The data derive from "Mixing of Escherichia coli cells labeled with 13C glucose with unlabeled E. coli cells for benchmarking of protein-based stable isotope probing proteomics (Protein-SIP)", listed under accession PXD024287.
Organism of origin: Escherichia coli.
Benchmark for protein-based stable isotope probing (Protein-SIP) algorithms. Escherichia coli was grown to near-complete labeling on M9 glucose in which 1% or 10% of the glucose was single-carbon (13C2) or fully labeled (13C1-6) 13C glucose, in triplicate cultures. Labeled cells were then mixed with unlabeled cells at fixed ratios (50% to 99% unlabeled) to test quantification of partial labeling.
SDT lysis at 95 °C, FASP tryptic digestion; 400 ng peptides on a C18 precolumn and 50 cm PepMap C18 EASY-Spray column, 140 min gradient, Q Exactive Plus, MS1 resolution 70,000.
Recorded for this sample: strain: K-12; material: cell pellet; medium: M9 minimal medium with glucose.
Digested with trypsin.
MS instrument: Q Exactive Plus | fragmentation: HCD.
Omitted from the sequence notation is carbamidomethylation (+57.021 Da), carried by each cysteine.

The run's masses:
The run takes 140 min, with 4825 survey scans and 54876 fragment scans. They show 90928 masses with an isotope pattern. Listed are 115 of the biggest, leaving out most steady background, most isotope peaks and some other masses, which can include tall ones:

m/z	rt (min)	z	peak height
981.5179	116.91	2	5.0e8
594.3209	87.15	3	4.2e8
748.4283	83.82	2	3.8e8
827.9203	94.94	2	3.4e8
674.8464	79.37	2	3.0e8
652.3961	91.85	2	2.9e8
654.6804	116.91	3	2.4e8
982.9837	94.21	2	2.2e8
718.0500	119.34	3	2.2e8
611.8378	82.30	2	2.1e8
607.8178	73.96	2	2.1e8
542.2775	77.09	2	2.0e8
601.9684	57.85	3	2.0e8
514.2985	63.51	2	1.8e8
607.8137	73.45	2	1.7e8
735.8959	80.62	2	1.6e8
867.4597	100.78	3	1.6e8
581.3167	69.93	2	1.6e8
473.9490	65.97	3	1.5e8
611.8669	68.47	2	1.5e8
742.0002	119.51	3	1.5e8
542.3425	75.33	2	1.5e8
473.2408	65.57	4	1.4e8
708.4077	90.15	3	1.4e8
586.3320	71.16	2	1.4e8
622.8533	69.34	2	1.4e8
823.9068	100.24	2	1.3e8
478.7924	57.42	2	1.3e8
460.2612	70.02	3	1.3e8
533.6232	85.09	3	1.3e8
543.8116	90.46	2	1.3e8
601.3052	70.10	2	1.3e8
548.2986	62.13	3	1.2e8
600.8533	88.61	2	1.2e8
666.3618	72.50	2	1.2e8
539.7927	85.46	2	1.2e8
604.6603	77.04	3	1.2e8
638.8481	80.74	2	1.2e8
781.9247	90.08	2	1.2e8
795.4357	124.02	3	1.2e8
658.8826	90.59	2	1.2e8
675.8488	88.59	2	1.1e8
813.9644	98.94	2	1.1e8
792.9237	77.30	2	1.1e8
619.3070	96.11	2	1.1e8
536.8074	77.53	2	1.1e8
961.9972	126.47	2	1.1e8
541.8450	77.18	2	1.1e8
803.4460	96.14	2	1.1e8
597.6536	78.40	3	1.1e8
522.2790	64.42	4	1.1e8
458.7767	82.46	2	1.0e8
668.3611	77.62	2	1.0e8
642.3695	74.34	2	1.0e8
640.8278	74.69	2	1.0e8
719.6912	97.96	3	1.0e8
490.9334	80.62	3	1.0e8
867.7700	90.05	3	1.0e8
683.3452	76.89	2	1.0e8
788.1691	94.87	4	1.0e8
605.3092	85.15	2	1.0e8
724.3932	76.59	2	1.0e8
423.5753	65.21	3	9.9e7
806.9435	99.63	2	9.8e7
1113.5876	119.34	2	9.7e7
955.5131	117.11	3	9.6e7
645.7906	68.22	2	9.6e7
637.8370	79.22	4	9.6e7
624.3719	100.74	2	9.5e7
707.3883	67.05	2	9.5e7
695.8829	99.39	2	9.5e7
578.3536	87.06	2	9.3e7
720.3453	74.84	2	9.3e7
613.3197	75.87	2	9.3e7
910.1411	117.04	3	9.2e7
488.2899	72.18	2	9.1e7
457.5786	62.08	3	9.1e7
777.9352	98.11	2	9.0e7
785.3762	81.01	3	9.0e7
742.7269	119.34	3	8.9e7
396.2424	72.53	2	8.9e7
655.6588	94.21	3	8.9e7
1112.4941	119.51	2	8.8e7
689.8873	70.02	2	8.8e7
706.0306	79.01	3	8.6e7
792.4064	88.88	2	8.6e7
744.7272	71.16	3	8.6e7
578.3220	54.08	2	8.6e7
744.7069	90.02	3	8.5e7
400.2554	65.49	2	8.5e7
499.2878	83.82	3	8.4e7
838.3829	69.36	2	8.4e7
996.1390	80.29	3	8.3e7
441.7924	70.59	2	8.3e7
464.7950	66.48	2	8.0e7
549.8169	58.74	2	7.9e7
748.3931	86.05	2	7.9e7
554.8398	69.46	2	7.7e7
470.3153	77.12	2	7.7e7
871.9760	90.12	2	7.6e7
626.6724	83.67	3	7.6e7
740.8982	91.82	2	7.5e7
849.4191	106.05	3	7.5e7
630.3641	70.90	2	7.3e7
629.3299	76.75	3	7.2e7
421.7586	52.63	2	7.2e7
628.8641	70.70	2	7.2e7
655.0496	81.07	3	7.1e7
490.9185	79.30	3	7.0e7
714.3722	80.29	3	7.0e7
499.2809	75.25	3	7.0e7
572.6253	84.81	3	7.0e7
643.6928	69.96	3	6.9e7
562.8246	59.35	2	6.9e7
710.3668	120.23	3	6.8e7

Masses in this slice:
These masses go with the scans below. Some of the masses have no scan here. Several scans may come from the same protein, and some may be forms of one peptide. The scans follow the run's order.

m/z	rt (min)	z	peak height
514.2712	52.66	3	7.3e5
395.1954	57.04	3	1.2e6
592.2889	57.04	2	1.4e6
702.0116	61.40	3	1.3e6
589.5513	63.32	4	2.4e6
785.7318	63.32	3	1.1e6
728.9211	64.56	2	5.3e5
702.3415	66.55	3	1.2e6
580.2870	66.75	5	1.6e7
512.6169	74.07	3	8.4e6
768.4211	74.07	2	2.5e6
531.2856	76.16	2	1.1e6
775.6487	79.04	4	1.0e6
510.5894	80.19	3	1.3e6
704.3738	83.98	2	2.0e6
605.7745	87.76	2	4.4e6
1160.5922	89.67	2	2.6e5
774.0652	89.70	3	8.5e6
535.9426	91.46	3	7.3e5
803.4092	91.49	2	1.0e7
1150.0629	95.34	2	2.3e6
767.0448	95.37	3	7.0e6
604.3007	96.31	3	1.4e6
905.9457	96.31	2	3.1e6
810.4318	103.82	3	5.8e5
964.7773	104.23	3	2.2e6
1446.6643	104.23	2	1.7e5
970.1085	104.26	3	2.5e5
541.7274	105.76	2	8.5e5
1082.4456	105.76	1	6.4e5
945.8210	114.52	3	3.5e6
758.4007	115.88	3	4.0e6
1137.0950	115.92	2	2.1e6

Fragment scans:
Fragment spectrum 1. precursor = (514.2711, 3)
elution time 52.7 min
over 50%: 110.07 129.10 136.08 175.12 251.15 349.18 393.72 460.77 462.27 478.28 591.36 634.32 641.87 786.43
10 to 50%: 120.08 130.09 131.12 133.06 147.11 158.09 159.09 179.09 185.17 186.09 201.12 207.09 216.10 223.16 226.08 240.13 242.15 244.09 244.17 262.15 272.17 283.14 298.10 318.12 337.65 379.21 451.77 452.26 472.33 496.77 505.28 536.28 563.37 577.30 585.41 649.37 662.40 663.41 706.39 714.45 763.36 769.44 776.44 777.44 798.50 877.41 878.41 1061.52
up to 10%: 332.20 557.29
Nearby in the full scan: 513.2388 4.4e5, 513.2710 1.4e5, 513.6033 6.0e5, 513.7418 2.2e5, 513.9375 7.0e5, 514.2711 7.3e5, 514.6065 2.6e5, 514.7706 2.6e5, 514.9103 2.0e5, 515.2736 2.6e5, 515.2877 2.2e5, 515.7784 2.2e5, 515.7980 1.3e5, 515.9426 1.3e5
Putative peptide: no peptide assigned

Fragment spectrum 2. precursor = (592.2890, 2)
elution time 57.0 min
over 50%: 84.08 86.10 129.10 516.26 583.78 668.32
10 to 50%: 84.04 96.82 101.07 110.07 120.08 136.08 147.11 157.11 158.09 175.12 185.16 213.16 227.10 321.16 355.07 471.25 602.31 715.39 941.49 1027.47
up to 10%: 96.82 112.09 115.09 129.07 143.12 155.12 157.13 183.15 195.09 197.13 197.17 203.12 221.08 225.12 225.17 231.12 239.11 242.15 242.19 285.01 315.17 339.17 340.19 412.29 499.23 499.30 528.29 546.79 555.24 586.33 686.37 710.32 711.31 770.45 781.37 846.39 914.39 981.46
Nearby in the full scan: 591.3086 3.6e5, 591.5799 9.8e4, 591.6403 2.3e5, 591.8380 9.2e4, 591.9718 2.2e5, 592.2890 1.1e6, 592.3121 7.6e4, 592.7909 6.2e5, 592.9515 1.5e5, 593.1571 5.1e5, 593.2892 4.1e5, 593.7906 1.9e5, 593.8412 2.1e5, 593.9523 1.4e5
Putative peptide: RLMDLGCYR
Confidence: 99%
Protein: Small ribosomal subunit protein uS13 (rpsM, P0A7T1)
Annotated peaks:
  86.10 immonium L/I
  112.09 immonium R-NH3
  136.08 immonium Y
  157.11 y1-H2O
  158.09 y1-NH3
  175.12 y1
  321.16 y2-NH3
  499.23 b4-NH3
  516.26 b4
  555.24 y4
  583.78 p-NH3++
  668.32 y5
  686.37 b6
  846.39 b7
  914.39 y7
  1027.47 y8

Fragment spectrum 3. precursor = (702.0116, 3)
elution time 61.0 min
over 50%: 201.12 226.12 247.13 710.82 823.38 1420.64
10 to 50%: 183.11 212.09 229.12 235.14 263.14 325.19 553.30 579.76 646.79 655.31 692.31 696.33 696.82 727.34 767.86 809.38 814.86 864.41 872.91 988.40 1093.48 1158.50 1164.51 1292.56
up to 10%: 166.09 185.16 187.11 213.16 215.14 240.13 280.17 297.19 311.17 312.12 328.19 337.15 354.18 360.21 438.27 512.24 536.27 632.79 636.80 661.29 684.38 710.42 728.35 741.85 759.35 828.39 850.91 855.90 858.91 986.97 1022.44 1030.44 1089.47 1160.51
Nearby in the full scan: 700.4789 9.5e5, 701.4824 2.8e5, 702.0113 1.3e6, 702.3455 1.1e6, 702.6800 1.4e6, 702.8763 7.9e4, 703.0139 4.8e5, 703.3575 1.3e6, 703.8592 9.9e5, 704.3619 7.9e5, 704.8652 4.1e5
Putative peptide: VYAGNEHNHAAQQPQVLDI
Confidence: 99%
Protein: Large ribosomal subunit protein uL13 (rplM, P0AA12)
Annotated peaks:
  185.16 VL-CO internal
  213.16 VL internal
  226.12 QP internal
  229.12 y2-H2O
  235.14 a2
  247.13 y2
  263.14 b2
  325.19 PQV internal
  328.19 VLD internal
  354.18 QQP internal
  360.21 y3
  438.27 PQVL internal
  553.30 PQVLD internal
  646.79 b12++
  684.38 y6
  696.33 p-NH3+++
  710.82 b13++
  759.35 b14++
  814.86 b15-NH3++
  823.38 b15++
  864.41 b16-NH3++
  872.91 b16++
  986.97 b18++
  1022.44 b9
  1093.48 b10
  1164.51 b11
  1292.56 b12
  1420.64 b13

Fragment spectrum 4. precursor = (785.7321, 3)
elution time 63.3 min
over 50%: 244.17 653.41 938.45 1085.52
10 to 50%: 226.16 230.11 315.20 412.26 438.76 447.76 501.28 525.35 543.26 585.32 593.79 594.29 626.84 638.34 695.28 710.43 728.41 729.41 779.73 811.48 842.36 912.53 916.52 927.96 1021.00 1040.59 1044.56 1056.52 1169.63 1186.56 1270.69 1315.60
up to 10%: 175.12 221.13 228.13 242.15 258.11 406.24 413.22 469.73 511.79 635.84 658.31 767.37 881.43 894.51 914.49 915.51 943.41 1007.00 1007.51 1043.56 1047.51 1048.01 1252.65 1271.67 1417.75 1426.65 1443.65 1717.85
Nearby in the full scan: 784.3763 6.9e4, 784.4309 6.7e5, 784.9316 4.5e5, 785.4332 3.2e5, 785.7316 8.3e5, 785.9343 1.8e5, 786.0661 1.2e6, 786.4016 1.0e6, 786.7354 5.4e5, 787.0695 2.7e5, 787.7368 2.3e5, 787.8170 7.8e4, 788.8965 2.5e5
Putative peptide: RVGVLQGTTQETFGNEHWAPK
Confidence: 99%
Protein: Histidine-binding periplasmic protein (hisJ, P0AEU2)
Annotated peaks:
  226.16 y2-H2O
  230.11 TQ internal
  242.15 LQ internal
  244.17 y2
  258.11 QE internal
  315.20 y3
  406.24 b8++
  412.26 b4
  447.76 b9-H2O++
  469.73 y8++
  501.28 y4
  511.79 b10-H2O++
  525.35 b5
  543.26 y9++
  585.32 b11++
  593.79 y10++
  594.29 y10++ iso1
  626.84 b12-H2O++
  635.84 b12++
  638.34 y5
  653.41 b6
  658.31 y11++
  710.43 b7
  779.73 p-H2O+++
  811.48 b8
  881.43 y7
  894.51 b9-H2O
  912.53 b9
  927.96 b17++
  938.45 y8
  1021.00 b18++
  1040.59 b10
  1047.51 b19-H2O++
  1048.01 b19-NH3++
  1056.52 b19++
  1085.52 y9
  1169.63 b11
  1186.56 y10
  1252.65 b12-H2O
  1270.69 b12
  1315.60 y11
  1417.75 b13
  1426.65 y12-NH3
  1443.65 y12
  1717.85 b16

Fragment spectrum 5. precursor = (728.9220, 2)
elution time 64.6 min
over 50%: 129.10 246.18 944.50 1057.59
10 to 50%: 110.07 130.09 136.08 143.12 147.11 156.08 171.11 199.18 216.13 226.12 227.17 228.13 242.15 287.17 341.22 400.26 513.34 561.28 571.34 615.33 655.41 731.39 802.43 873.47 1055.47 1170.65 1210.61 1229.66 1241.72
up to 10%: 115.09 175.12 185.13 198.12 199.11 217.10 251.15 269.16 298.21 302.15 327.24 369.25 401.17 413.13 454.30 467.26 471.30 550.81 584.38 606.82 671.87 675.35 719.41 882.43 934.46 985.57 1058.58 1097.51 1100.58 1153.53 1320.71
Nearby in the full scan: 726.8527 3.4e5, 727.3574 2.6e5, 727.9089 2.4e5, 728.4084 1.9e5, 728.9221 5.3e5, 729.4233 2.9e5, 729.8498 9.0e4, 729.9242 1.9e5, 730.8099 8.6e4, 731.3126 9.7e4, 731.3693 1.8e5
Putative peptide: SKAILAAAGIAEDVK
Confidence: 99%
Protein: Small ribosomal subunit protein uS13 (rpsM, P0A7T1)
Annotated peaks:
  129.10 y1-H2O
  130.09 y1-NH3
  143.12 GI-CO internal
  147.11 y1
  171.11 GI internal
  185.13 AI internal
  198.12 b2-H2O
  199.11 b2-NH3
  199.18 IL-CO internal
  216.13 b2
  227.17 IL internal
  242.15 AGI internal
  246.18 y2
  269.16 b3-H2O
  287.17 b3
  298.21 AIL internal
  369.25 AILA internal
  400.26 b4
  513.34 b5
  561.28 y5
  584.38 b6
  655.41 b7
  731.39 y7
  802.43 y8
  873.47 y9
  944.50 y10
  1057.59 y11
  1241.72 y13

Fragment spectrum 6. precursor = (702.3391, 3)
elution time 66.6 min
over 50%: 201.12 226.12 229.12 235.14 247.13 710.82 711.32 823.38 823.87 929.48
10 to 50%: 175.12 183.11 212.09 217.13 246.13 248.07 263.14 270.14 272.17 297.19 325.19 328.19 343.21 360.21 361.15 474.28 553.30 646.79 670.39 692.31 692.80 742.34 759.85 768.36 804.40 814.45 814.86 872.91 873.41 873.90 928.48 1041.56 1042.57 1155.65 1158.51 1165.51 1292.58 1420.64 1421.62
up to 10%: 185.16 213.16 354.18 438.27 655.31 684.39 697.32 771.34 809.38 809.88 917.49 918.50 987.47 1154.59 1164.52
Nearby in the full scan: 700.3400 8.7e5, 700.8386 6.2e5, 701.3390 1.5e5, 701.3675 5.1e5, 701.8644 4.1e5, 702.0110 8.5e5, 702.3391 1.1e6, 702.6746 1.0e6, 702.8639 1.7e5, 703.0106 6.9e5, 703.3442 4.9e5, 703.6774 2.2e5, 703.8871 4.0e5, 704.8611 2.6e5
Against scan 3, the neutral mass is about 0.98 Da heavier. Recurring here: scan 3's b2, b11, b12, b12++, y2, y3 and y6. Moved by the same mass, divided by the ion's charge: that scan's b13 to 1421.62, b13++ to 711.32, b14++ to 759.85, b15++ to 823.87, b16++ to 873.41.
Putative peptide: VYAGNEHNHAAQQ[Deamidated]PQVLDI
Confidence: 80%
Alternatives: VYAGNEHNHAAQQPQ[Deamidated]VLDI 10%
The site of the modification is ambiguous.
Protein: Large ribosomal subunit protein uL13 (rplM, P0AA12)
Annotated peaks (first sequence):
  229.12 y2-H2O
  235.14 a2
  247.13 y2
  263.14 b2
  325.19 PQV internal
  328.19 VLD internal
  360.21 y3
  438.27 PQVL internal
  553.30 PQVLD internal
  646.79 b12++
  684.39 y6
  711.32 b13++
  759.85 b14++
  771.34 b7
  814.86 b15-H2O++
  823.87 b15++
  873.41 b16++
  987.47 b18++
  1164.52 b11
  1292.58 b12
  1421.62 b13

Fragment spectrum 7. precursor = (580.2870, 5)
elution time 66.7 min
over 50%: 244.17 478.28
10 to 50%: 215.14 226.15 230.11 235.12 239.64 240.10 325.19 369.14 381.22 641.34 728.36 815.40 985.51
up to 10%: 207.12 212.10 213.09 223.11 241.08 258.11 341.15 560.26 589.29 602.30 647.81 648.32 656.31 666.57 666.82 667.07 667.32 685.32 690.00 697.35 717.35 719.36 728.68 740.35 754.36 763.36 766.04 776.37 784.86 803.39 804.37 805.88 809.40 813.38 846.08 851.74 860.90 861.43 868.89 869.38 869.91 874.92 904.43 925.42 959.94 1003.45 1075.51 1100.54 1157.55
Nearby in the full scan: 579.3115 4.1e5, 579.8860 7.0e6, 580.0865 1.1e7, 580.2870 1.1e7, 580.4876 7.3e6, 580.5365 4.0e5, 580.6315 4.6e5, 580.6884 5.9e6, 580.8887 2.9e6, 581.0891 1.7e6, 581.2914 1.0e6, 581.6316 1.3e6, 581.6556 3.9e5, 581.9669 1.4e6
Putative peptide: unassigned

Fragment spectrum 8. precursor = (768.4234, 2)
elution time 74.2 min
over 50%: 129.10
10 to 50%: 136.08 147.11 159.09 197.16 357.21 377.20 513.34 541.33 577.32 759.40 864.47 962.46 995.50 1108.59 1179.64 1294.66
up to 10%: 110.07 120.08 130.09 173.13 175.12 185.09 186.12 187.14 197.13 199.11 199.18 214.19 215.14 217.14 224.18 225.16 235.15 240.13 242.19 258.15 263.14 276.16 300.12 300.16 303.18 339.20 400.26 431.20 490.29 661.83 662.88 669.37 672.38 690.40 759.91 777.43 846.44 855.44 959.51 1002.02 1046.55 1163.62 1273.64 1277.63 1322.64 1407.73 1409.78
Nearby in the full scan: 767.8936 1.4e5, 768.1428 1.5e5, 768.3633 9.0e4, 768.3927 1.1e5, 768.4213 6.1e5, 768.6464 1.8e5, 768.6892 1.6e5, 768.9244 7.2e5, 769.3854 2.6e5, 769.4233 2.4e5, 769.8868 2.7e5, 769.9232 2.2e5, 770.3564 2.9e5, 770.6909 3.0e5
Putative peptide: KIDAIMSSLSITEK
Confidence: 99%
Protein: Histidine-binding periplasmic protein (hisJ, P0AEU2)
Annotated peaks:
  129.10 y1-H2O
  130.09 y1-NH3
  147.11 y1
  187.14 IT-CO internal
  197.13 IT-H2O internal
  214.19 a2
  215.14 IT internal
  224.18 b2-H2O
  225.16 b2-NH3
  242.19 b2
  258.15 y2-H2O
  276.16 y2
  300.16 IDA internal
  339.20 b3-H2O
  357.21 b3
  377.20 y3
  431.20 DAIM internal
  490.29 y4
  513.34 a5
  541.33 b5
  577.32 y5
  672.38 b6
  690.40 y6
  759.40 b7
  759.91 p-NH3++
  777.43 y7
  846.44 b8
  864.47 y8
  959.51 b9
  995.50 y9
  1046.55 b10
  1108.59 y10
  1179.64 y11
  1277.63 y12-NH3
  1294.66 y12
  1407.73 y13

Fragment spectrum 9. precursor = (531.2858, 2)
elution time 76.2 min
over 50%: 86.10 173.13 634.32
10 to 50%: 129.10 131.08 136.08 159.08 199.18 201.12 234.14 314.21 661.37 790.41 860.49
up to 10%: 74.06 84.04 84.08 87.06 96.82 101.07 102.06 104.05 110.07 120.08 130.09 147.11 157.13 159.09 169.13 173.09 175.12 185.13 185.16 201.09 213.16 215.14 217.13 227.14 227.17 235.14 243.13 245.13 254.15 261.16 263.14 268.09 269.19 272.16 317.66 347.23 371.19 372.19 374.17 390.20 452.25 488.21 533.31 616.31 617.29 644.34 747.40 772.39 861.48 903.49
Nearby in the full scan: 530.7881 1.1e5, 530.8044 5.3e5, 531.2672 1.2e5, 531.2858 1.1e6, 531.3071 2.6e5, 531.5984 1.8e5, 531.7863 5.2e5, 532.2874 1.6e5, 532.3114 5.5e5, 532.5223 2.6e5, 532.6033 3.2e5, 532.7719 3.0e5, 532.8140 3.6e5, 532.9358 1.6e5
Putative peptide: SALEQWLSK
Confidence: 99%
Protein: Regulatory ATPase RavA (ravA, Q8XAX4)
Annotated peaks:
  84.04 immonium E-H2O
  84.08 immonium K-NH3
  86.10 immonium L/I
  101.07 immonium Q
  102.06 immonium E
  129.10 y1-H2O
  130.09 y1-NH3
  131.08 a2
  147.11 y1
  159.08 b2
  159.09 immonium W
  234.14 y2
  254.15 b3-H2O
  272.16 b3
  347.23 y3
  371.19 LEQ internal
  452.25 y7++
  533.31 y4
  644.34 y5-NH3
  661.37 y5
  772.39 y6-H2O
  790.41 y6
  903.49 y7

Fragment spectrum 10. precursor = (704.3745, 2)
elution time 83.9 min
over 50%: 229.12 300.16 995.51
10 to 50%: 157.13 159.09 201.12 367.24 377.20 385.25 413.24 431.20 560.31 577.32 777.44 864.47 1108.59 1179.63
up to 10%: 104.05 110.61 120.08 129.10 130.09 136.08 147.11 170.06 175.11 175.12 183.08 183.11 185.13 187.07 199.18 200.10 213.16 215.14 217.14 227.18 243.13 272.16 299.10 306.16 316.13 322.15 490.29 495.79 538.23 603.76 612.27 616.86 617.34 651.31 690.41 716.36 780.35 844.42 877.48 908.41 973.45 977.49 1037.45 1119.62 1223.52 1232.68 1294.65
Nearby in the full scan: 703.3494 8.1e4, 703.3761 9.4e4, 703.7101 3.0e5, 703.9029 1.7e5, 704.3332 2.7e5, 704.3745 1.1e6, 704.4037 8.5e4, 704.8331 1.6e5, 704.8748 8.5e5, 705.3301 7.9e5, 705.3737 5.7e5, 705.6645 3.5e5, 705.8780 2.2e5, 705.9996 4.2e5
Against scan 8, this peptide measures about 128.10 Da lighter. The peaks in common include that scan's y5, y6, y7, y8, y9, y10, y11 and y12. Shifted by that mass: that scan's b3 to 229.12 (b2 here), b5 to 413.24 (b4 here).
Putative peptide: IDAIMSSLSITEK
Confidence: 99%
Protein: Histidine-binding periplasmic protein (hisJ, P0AEU2)
Annotated peaks:
  104.05 immonium M
  129.10 y1-H2O
  130.09 y1-NH3
  147.11 y1
  157.13 AI-CO internal
  185.13 AI internal
  187.07 DA internal
  201.12 a2
  215.14 IT internal
  229.12 b2
  272.16 a3
  300.16 b3
  377.20 y3
  385.25 a4
  413.24 b4
  431.20 DAIM internal
  490.29 y4
  577.32 y5
  690.41 y6
  777.44 y7
  864.47 y8
  977.49 y9-H2O
  995.51 y9
  1108.59 y10
  1179.63 y11
  1294.65 y12

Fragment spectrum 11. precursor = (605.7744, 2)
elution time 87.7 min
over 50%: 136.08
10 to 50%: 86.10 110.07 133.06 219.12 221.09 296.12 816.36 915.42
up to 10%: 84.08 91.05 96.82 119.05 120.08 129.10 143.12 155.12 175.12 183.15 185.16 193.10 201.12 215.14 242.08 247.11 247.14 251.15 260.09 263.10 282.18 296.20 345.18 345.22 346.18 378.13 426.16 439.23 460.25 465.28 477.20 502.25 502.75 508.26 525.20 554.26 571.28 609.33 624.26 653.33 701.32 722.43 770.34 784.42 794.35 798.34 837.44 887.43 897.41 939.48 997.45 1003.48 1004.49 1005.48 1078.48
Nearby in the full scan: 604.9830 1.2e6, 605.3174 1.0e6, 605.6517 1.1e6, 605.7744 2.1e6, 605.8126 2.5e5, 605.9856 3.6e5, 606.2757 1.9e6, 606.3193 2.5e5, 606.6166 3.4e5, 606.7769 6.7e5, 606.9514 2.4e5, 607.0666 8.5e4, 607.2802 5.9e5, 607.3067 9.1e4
Putative peptide: KYFDFDVYGG
Confidence: 99%
Protein: Histidine-binding periplasmic protein (hisJ, P0AEU2)
Annotated peaks:
  84.08 immonium K-NH3
  120.08 immonium F
  133.06 y2
  136.08 immonium Y
  193.10 YG-CO internal
  221.09 YG internal
  263.10 FD internal
  296.12 y3
  378.13 DFD internal
  426.16 YFD internal
  439.23 b3
  477.20 DFDV internal
  525.20 FDFD internal
  554.26 b4
  701.32 b5
  798.34 b6-H2O
  816.36 b6
  887.43 a7
  897.41 b7-H2O
  915.42 b7
  1078.48 b8
Probably co-isolated: M[Oxidation]VVTLIHPIAM[Oxidation]DDGLR (3+, m/z 604.98): y1 175.12, b2 247.11, y3 345.22, b3 346.18, y4 460.25, y9 1003.48

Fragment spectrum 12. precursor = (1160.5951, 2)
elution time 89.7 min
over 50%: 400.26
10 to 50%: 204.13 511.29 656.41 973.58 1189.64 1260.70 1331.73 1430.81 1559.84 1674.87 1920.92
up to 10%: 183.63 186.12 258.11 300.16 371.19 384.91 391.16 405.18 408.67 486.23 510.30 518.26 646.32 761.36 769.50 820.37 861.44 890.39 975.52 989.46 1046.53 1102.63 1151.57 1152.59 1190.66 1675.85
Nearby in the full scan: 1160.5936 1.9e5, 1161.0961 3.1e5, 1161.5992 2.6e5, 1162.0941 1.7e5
Putative peptide: IDAAFQDEVAASEGFLKQPVGK
Confidence: 99%
Protein: Histidine-binding periplasmic protein (hisJ, P0AEU2)
Annotated peaks:
  186.12 y2-H2O
  204.13 y2
  258.11 DAA internal
  300.16 b3
  371.19 b4
  391.16 FQD internal
  400.26 y4
  405.18 DAAF internal
  511.29 y5-NH3
  518.26 b5
  646.32 b6
  656.41 y6
  761.36 b7
  769.50 y7
  890.39 b8
  973.58 y9
  989.46 b9
  1046.53 y20++
  1102.63 y10
  1260.70 y12
  1331.73 y13
  1430.81 y14
  1559.84 y15
  1674.87 y16
  1920.92 b18

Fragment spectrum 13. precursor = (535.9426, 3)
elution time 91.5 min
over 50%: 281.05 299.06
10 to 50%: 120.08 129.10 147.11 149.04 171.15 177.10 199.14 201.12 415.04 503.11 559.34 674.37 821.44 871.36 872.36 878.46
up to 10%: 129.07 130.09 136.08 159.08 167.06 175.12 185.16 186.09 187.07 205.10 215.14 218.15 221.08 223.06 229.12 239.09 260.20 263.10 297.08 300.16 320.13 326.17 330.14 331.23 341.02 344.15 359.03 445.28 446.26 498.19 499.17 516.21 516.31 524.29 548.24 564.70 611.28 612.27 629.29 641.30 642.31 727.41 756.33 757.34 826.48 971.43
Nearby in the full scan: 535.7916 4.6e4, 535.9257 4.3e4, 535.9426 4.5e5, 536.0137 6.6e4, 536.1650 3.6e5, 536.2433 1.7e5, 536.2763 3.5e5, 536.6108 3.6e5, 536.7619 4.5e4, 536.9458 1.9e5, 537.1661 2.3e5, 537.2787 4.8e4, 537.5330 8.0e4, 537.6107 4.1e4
Putative peptide: NSQGELVGFDIDLAK
Confidence: 99%
Protein: Histidine-binding periplasmic protein (hisJ, P0AEU2)
Annotated peaks:
  120.08 immonium F
  129.10 y1-H2O
  130.09 y1-NH3
  147.11 y1
  201.12 y2-NH3
  218.15 y2
  300.16 GEL internal
  320.13 GFD internal
  330.14 b3
  331.23 y3
  344.15 DID internal
  446.26 y4
  498.19 b5-H2O
  499.17 b5-NH3
  516.21 b5
  559.34 y5
  611.28 b6-H2O
  612.27 b6-NH3
  629.29 b6
  674.37 y6
  821.44 y7
  878.46 y8

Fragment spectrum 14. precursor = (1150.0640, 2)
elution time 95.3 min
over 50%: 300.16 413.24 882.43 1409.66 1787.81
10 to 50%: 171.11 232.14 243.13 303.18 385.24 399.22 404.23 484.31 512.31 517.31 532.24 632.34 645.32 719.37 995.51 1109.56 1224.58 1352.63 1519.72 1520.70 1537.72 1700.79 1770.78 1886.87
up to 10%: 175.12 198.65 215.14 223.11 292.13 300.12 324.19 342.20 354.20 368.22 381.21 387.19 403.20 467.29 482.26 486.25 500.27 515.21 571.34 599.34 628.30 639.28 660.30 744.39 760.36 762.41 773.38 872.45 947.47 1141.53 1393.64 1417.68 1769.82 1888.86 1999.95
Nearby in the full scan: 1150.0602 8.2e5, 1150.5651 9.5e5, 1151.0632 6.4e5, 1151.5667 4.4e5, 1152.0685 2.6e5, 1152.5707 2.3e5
Putative peptide: GIEIVSYQGQDNIYSDLTAGR
Confidence: 99%
Protein: Histidine-binding periplasmic protein (hisJ, P0AEU2)
Annotated peaks:
  171.11 b2
  175.12 y1
  215.14 LT internal
  232.14 y2
  243.13 IE internal
  292.13 YQ internal
  300.16 b3
  303.18 y3
  324.19 EIV-H2O internal
  342.20 EIV internal
  385.24 a4
  404.23 y4
  413.24 b4
  484.31 a5
  512.31 b5
  517.31 y5
  571.34 a6
  599.34 b6
  632.34 y6
  719.37 y7
  744.39 b7-H2O
  760.36 y14-H2O++
  762.41 b7
  872.45 b8-H2O
  882.43 y8
  947.47 b9
  995.51 y9
  1109.56 y10
  1141.53 p-NH3++
  1224.58 y11
  1352.63 y12
  1409.66 y13
  1417.68 b13
  1519.72 y14-H2O
  1520.70 y14-NH3
  1537.72 y14
  1700.79 y15
  1769.82 y16-H2O
  1770.78 y16-NH3
  1787.81 y16
  1886.87 y17
  1999.95 y18

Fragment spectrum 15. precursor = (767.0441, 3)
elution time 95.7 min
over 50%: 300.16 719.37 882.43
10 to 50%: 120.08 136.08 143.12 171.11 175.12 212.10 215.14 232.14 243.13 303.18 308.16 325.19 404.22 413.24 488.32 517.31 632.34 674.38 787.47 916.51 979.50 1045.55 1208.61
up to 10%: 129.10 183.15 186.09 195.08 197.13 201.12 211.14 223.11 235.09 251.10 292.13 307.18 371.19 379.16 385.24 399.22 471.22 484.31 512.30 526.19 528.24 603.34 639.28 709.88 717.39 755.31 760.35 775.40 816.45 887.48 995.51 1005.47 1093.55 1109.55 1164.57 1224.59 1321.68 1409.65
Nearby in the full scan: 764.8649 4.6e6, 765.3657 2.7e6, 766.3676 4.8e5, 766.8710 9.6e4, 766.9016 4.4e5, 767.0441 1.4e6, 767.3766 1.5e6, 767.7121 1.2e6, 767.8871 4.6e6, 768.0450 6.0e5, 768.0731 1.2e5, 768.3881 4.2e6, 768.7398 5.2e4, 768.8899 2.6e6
Same neutral mass as scan 14, in a different charge state and at about the same time. Recurring here: scan 14's y3, y4, y5, y6, y7, y8, y9 and y11.
Putative peptide: GIEIVSYQGQDNIYSDLTAGR
Confidence: 99%
Protein: Histidine-binding periplasmic protein (hisJ, P0AEU2)
Annotated peaks:
  136.08 immonium Y
  143.12 a2
  171.11 b2
  175.12 y1
  186.09 QG internal
  197.13 LT-H2O internal
  215.14 LT internal
  223.11 SY-CO internal
  232.14 y2
  243.13 IE internal
  251.10 SY internal
  292.13 YQ internal
  300.16 b3
  303.18 y3
  308.16 y6-NH3++
  379.16 SYQ internal
  385.24 a4
  404.22 y4
  413.24 b4
  471.22 QDNI internal
  484.31 a5
  512.30 b5
  517.31 y5
  632.34 y6
  719.37 y7
  882.43 y8
  995.51 y9
  1224.59 y11

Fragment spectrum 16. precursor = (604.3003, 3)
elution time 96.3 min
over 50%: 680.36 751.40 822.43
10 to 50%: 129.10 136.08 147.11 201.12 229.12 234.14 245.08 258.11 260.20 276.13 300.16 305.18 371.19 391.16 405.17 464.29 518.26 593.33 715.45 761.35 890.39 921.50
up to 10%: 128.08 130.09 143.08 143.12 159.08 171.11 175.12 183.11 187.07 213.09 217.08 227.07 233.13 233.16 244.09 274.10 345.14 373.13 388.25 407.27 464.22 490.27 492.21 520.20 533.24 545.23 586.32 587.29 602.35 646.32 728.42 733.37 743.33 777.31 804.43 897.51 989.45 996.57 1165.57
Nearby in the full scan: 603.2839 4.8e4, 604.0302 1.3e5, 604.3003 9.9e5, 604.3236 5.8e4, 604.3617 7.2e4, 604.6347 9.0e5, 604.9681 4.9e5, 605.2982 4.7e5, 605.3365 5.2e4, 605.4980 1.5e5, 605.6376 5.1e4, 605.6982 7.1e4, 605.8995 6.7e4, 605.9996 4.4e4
Relative to scan 12, the neutral mass is about 509.30 Da lighter. The peaks in common include that scan's b3, b4, b5, b6, b7, b8 and b9. Moved by the same mass: that scan's y6 to 147.11 (y1 here), y7 to 260.20 (y2 here), y9 to 464.29 (y4 here), y10 to 593.33 (y5 here), y12 to 751.40 (y7 here).
Putative peptide: IDAAFQDEVAASEGFLK
Confidence: 99%
Protein: Histidine-binding periplasmic protein (hisJ, P0AEU2)
Annotated peaks:
  129.10 y1-H2O
  130.09 y1-NH3
  143.08 AA internal
  143.12 VA-CO internal
  147.11 y1
  159.08 AS internal
  171.11 VA internal
  187.07 DA internal
  201.12 a2
  217.08 SE internal
  227.07 DE-H2O internal
  229.12 b2
  244.09 QD internal
  245.08 DE internal
  258.11 DAA internal
  260.20 y2
  274.10 SEG internal
  276.13 FQ internal
  300.16 b3
  345.14 ASEG internal
  371.19 b4
  373.13 QDE internal
  391.16 FQD internal
  405.17 DAAF internal
  407.27 y3
  464.29 y4
  490.27 a5
  518.26 b5
  520.20 FQDE internal
  593.33 y5
  646.32 b6
  680.36 y6
  743.33 b7-H2O
  751.40 y7
  761.35 b7
  804.43 y8-H2O
  822.43 y8
  890.39 b8
  921.50 y9
  989.45 b9
  1165.57 y11

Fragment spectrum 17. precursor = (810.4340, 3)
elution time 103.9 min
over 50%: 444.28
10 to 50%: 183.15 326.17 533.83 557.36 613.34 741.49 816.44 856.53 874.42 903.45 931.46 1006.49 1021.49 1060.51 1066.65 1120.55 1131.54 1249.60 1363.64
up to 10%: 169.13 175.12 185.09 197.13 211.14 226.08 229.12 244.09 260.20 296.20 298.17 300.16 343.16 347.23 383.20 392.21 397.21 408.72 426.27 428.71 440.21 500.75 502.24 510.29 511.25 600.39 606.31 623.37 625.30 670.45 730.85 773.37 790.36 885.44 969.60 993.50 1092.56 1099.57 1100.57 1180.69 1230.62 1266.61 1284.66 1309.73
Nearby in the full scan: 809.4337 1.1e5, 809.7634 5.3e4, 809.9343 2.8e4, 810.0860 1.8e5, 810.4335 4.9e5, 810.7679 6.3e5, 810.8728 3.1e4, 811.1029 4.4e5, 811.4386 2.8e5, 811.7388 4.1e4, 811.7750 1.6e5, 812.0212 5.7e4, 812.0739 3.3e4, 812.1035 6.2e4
Putative peptide: RINTQCTFVENPLDALIPSLK
Confidence: 99%
Protein: Histidine-binding periplasmic protein (hisJ, P0AEU2)
Annotated peaks:
  183.15 PL-CO internal
  185.09 PS internal
  211.14 PL internal
  226.08 EN-H2O internal
  229.12 VE internal
  244.09 EN internal
  260.20 y2
  298.17 IPS internal
  300.16 LDA internal
  326.17 PLD internal
  343.16 VEN internal
  347.23 y3
  397.21 PLDA internal
  426.27 y4-H2O
  428.71 b7-H2O++
  440.21 VENP internal
  444.28 y4
  502.24 b8-H2O++
  510.29 PLDAL internal
  511.25 b8++
  533.83 y10++
  557.36 y5
  613.34 b5
  623.37 PLDALI internal
  625.30 b10++
  670.45 y6
  730.85 b12++
  741.49 y7
  773.37 b6
  874.42 b7
  969.60 y9
  993.50 a8
  1021.49 b8
  1066.65 y10
  1092.56 a9
  1120.55 b9
  1180.69 y11
  1249.60 b10
  1309.73 y12
  1363.64 b11

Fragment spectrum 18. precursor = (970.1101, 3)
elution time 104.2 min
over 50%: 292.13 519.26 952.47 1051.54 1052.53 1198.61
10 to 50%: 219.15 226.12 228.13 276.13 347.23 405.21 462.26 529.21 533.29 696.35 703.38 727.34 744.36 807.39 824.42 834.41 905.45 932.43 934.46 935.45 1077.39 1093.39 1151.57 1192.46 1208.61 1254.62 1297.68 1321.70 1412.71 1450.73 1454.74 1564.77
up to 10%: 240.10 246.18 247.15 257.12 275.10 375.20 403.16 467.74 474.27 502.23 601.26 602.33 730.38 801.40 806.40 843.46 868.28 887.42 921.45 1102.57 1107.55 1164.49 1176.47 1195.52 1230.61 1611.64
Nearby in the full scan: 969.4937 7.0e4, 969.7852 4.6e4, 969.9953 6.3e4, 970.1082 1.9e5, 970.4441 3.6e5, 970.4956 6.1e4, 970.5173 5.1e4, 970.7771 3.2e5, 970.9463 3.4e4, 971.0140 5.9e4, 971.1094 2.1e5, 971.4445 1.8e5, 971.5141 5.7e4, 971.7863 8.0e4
Putative peptide: YQLNPQGMDTSNM[Oxidation]DVFVQQYADTVK
Confidence: 70%
Alternatives: YQLNPQGM[Oxidation]DTSNMDVFVQQYADTVK 30%
The site of the modification is ambiguous.
Protein: Thiol:disulfide interchange protein DsbA (dsbA, P0AEG5)
Annotated peaks (first sequence):
  219.15 VF-CO internal
  226.12 PQ internal
  228.13 LN internal
  246.18 y2
  247.15 VF internal
  257.12 QQ internal
  275.10 b2-NH3
  292.13 b2
  347.23 y3
  375.20 FVQ internal
  405.21 b3
  462.26 y4
  467.74 y8-H2O++
  474.27 VFVQ internal
  502.23 b4-NH3
  519.26 b4
  529.21 PQGMD internal
  533.29 y5
  696.35 y6
  727.34 b6-NH3
  744.36 b6
  801.40 b7
  806.40 y7-H2O
  807.39 y7-NH3
  824.42 y7
  932.43 b8
  934.46 y8-H2O
  935.45 y8-NH3
  952.47 y8
  1051.54 y9
  1198.61 y10
  1297.68 y11
  1412.71 y12
  1611.64 b14

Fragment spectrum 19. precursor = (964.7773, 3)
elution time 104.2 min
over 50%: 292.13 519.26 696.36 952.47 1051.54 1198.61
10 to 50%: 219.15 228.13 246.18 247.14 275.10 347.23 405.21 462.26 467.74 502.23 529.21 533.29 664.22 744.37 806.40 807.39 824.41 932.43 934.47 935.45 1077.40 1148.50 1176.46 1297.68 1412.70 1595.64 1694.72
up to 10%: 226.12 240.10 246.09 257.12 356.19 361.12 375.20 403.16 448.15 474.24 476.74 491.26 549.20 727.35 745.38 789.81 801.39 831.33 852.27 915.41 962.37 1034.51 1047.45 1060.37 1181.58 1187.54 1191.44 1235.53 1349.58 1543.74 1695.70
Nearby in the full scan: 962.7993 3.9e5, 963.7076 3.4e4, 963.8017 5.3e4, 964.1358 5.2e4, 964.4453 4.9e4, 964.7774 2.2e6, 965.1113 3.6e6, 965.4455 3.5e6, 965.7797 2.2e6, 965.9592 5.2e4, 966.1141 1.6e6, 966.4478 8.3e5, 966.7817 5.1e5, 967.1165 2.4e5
Putative peptide: YQLNPQGMDTSNMDVFVQQYADTVK
Confidence: 99%
Protein: Thiol:disulfide interchange protein DsbA (dsbA, P0AEG5)
Annotated peaks:
  219.15 VF-CO internal
  226.12 PQ internal
  228.13 LN internal
  246.09 NM internal
  246.18 y2
  247.14 VF internal
  257.12 QQ internal
  275.10 b2-NH3
  292.13 b2
  347.23 y3
  356.19 QLN internal
  361.12 NMD internal
  375.20 FVQ internal
  405.21 b3
  448.15 SNMD internal
  462.26 y4
  467.74 y8-H2O++
  476.74 y8++
  491.26 a4
  502.23 b4-NH3
  519.26 b4
  529.21 PQGMD internal
  533.29 y5
  696.36 y6
  744.37 b6
  801.39 b7
  806.40 y7-H2O
  807.39 y7-NH3
  824.41 y7
  915.41 b8-NH3
  932.43 b8
  934.47 y8-H2O
  935.45 y8-NH3
  952.47 y8
  1034.51 y9-NH3
  1047.45 b9
  1051.54 y9
  1148.50 b10
  1181.58 y10-NH3
  1187.54 y21++
  1198.61 y10
  1235.53 b11
  1297.68 y11
  1349.58 b12
  1412.70 y12
  1543.74 y13
  1595.64 b14
  1694.72 b15

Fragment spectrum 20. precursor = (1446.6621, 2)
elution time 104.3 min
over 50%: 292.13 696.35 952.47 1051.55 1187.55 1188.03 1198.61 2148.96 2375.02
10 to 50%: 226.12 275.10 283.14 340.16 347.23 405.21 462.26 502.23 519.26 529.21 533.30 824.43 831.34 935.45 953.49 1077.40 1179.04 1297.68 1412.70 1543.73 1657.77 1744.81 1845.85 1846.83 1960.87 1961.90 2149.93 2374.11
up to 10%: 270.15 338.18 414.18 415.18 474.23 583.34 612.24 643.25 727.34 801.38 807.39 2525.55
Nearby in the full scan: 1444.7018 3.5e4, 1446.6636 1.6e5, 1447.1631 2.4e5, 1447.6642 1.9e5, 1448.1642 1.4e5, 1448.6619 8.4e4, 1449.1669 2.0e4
The same neutral mass as scan 19, at another charge and at about the same time. Recurring here: that scan's y7, y8, y9, y10, y11, y12, y13 and y21++.
Putative peptide: YQLNPQGMDTSNMDVFVQQYADTVK
Confidence: 99%
Protein: Thiol:disulfide interchange protein DsbA (dsbA, P0AEG5)
Annotated peaks:
  226.12 PQ internal
  275.10 b2-NH3
  283.14 PQG internal
  292.13 b2
  347.23 y3
  405.21 b3
  414.18 PQGM internal
  462.26 y4
  502.23 b4-NH3
  519.26 b4
  529.21 PQGMD internal
  533.30 y5
  696.35 y6
  727.34 b6-NH3
  801.38 b7
  807.39 y7-NH3
  824.43 y7
  935.45 y8-NH3
  952.47 y8
  1051.55 y9
  1179.04 y21-NH3++
  1187.55 y21++
  1198.61 y10
  1297.68 y11
  1412.70 y12
  1543.73 y13
  1657.77 y14
  1744.81 y15
  1845.85 y16
  1960.87 y17
  2148.96 y19
  2374.11 y21

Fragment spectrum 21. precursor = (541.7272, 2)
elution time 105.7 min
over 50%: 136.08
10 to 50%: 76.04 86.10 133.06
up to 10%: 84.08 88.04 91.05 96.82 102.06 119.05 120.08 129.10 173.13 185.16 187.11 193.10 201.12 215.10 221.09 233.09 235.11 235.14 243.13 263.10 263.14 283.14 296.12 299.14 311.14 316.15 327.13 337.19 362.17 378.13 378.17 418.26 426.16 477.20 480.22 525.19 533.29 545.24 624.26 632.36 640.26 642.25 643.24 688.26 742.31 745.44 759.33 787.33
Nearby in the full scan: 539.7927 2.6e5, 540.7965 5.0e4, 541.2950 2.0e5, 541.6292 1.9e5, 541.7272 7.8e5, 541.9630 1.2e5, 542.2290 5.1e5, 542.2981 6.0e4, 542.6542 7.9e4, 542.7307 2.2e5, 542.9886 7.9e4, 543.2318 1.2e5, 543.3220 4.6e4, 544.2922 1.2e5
Against scan 11, the neutral mass is about 128.09 Da lighter. Shared peaks include scan 11's y2 and y3. Moved by the same mass: scan 11's b3 to 311.14 (b2 here), b4 to 426.16 (b3 here), b6 to 688.26 (b5 here), b7 to 787.33 (b6 here).
Putative peptide: YFDFDVYGG
Confidence: 99%
Protein: Histidine-binding periplasmic protein (hisJ, P0AEU2)
Annotated peaks:
  76.04 y1
  88.04 immonium D
  120.08 immonium F
  133.06 y2
  136.08 immonium Y
  187.11 DV-CO internal
  193.10 YG-CO internal
  215.10 DV internal
  221.09 YG internal
  235.11 FD-CO internal
  235.14 VY-CO internal
  263.10 FD internal
  263.14 VY internal
  283.14 a2
  296.12 y3
  311.14 b2
  362.17 FDV internal
  426.16 b3
  477.20 DFDV internal
  688.26 b5
  759.33 a6
  787.33 b6
Probably co-isolated: SLDVLEGYLVDGTLK (3+, m/z 541.30): b2 201.12, b3 316.15, y4 418.26, y5 533.29, y6 632.36, y7 745.44

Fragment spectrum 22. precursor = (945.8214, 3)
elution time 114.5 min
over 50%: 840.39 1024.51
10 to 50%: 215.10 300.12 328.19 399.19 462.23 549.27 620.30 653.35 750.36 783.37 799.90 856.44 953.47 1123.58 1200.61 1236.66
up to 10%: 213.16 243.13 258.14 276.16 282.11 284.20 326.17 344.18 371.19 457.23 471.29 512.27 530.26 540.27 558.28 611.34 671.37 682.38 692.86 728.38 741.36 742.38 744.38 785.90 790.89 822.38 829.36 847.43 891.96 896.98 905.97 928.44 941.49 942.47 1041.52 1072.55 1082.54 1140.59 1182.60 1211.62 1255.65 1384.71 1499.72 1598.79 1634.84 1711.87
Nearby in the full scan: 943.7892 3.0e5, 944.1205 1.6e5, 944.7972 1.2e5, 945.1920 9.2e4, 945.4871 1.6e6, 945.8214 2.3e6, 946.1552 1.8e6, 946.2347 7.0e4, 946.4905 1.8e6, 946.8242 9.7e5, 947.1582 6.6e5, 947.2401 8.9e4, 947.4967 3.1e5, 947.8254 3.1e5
Putative peptide: not identified

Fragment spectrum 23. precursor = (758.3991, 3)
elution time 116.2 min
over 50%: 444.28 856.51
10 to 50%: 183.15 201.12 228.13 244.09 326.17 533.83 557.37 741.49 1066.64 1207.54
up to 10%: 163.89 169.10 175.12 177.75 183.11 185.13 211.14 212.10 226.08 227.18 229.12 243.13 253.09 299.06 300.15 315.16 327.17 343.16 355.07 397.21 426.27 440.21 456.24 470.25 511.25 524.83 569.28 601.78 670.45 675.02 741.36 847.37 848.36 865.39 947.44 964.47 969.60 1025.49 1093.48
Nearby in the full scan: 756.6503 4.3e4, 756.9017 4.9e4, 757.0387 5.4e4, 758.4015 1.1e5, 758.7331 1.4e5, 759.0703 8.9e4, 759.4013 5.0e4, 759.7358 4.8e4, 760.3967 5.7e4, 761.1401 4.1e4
Against scan 17, this peptide measures about 156.10 Da lighter. Recurring here: that scan's y4, y5, y6, y7, y9, y10 and y10++. Shifted by that mass: scan 17's b8 to 865.39 (b7 here), b9 to 964.47 (b8 here), b10 to 1093.48 (b9 here), b11 to 1207.54 (b10 here).
Putative peptide: INTQCTFVENPLDALIPSLK
Confidence: 99%
Protein: Histidine-binding periplasmic protein (hisJ, P0AEU2)
Annotated peaks:
  183.11 SL-H2O internal
  183.15 PL-CO internal
  185.13 AL internal
  201.12 SL internal
  211.14 PL internal
  212.10 NP internal
  226.08 EN-H2O internal
  227.18 LI internal
  228.13 b2
  229.12 VE internal
  244.09 EN internal
  300.15 LDA internal
  326.17 PLD internal
  343.16 VEN internal
  397.21 PLDA internal
  426.27 y4-H2O
  440.21 b4-NH3
  444.28 y4
  524.83 y10-H2O++
  533.83 y10++
  557.37 y5
  670.45 y6
  741.49 y7
  847.37 b7-H2O
  848.36 b7-NH3
  856.51 y8
  865.39 b7
  947.44 b8-NH3
  964.47 b8
  969.60 y9
  1066.64 y10
  1093.48 b9
  1207.54 b10

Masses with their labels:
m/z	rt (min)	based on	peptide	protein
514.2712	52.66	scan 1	unknown	-
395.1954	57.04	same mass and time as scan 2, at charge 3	RLMDLGCYR	rpsM
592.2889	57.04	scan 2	RLMDLGCYR	rpsM
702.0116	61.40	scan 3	VYAGNEHNHAAQQPQVLDI	rplM
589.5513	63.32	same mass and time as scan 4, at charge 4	RVGVLQGTTQETFGNEHWAPK	hisJ
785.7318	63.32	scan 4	RVGVLQGTTQETFGNEHWAPK	hisJ
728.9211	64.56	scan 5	SKAILAAAGIAEDVK	rpsM
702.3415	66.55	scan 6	VYAGNEHNHAAQQ[Deamidated]PQVLDI (site uncertain)	rplM
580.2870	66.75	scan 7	unknown	-
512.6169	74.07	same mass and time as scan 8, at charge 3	KIDAIMSSLSITEK	hisJ
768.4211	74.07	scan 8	KIDAIMSSLSITEK	hisJ
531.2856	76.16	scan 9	SALEQWLSK	ravA
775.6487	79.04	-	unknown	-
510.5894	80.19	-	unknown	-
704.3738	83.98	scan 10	IDAIMSSLSITEK	hisJ
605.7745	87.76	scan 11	KYFDFDVYGG	hisJ
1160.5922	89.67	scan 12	IDAAFQDEVAASEGFLKQPVGK	hisJ
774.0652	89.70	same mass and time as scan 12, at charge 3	IDAAFQDEVAASEGFLKQPVGK	hisJ
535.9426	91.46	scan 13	NSQGELVGFDIDLAK	hisJ
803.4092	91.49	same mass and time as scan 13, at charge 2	NSQGELVGFDIDLAK	hisJ
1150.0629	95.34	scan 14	GIEIVSYQGQDNIYSDLTAGR	hisJ
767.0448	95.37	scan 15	GIEIVSYQGQDNIYSDLTAGR	hisJ
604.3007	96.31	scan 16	IDAAFQDEVAASEGFLK	hisJ
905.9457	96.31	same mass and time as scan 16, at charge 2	IDAAFQDEVAASEGFLK	hisJ
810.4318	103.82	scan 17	RINTQCTFVENPLDALIPSLK	hisJ
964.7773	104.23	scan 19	YQLNPQGMDTSNMDVFVQQYADTVK	dsbA
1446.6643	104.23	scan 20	YQLNPQGMDTSNMDVFVQQYADTVK	dsbA
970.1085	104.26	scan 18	YQLNPQGMDTSNM[Oxidation]DVFVQQYADTVK (site uncertain)	dsbA
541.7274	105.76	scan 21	YFDFDVYGG	hisJ
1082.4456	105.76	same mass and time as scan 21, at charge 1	YFDFDVYGG	hisJ
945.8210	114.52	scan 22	unknown	-
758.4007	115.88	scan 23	INTQCTFVENPLDALIPSLK	hisJ
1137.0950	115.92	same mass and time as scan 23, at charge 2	INTQCTFVENPLDALIPSLK	hisJ

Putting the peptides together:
- Scans 2 and 5: 2 peptides of Small ribosomal subunit protein uS13 (rpsM, P0A7T1). These scans cover residues 30-44 and 79-87 of its 118 residues.
- Scans 4, 8, 10, 11, 12, 13, 14, 15, 16, 17, 21 and 23: 11 peptides of Histidine-binding periplasmic protein (hisJ, P0AEU2). These scans cover residues 43-57, 62-82, 85-98, 135-198 and 251-260 of its 260 residues.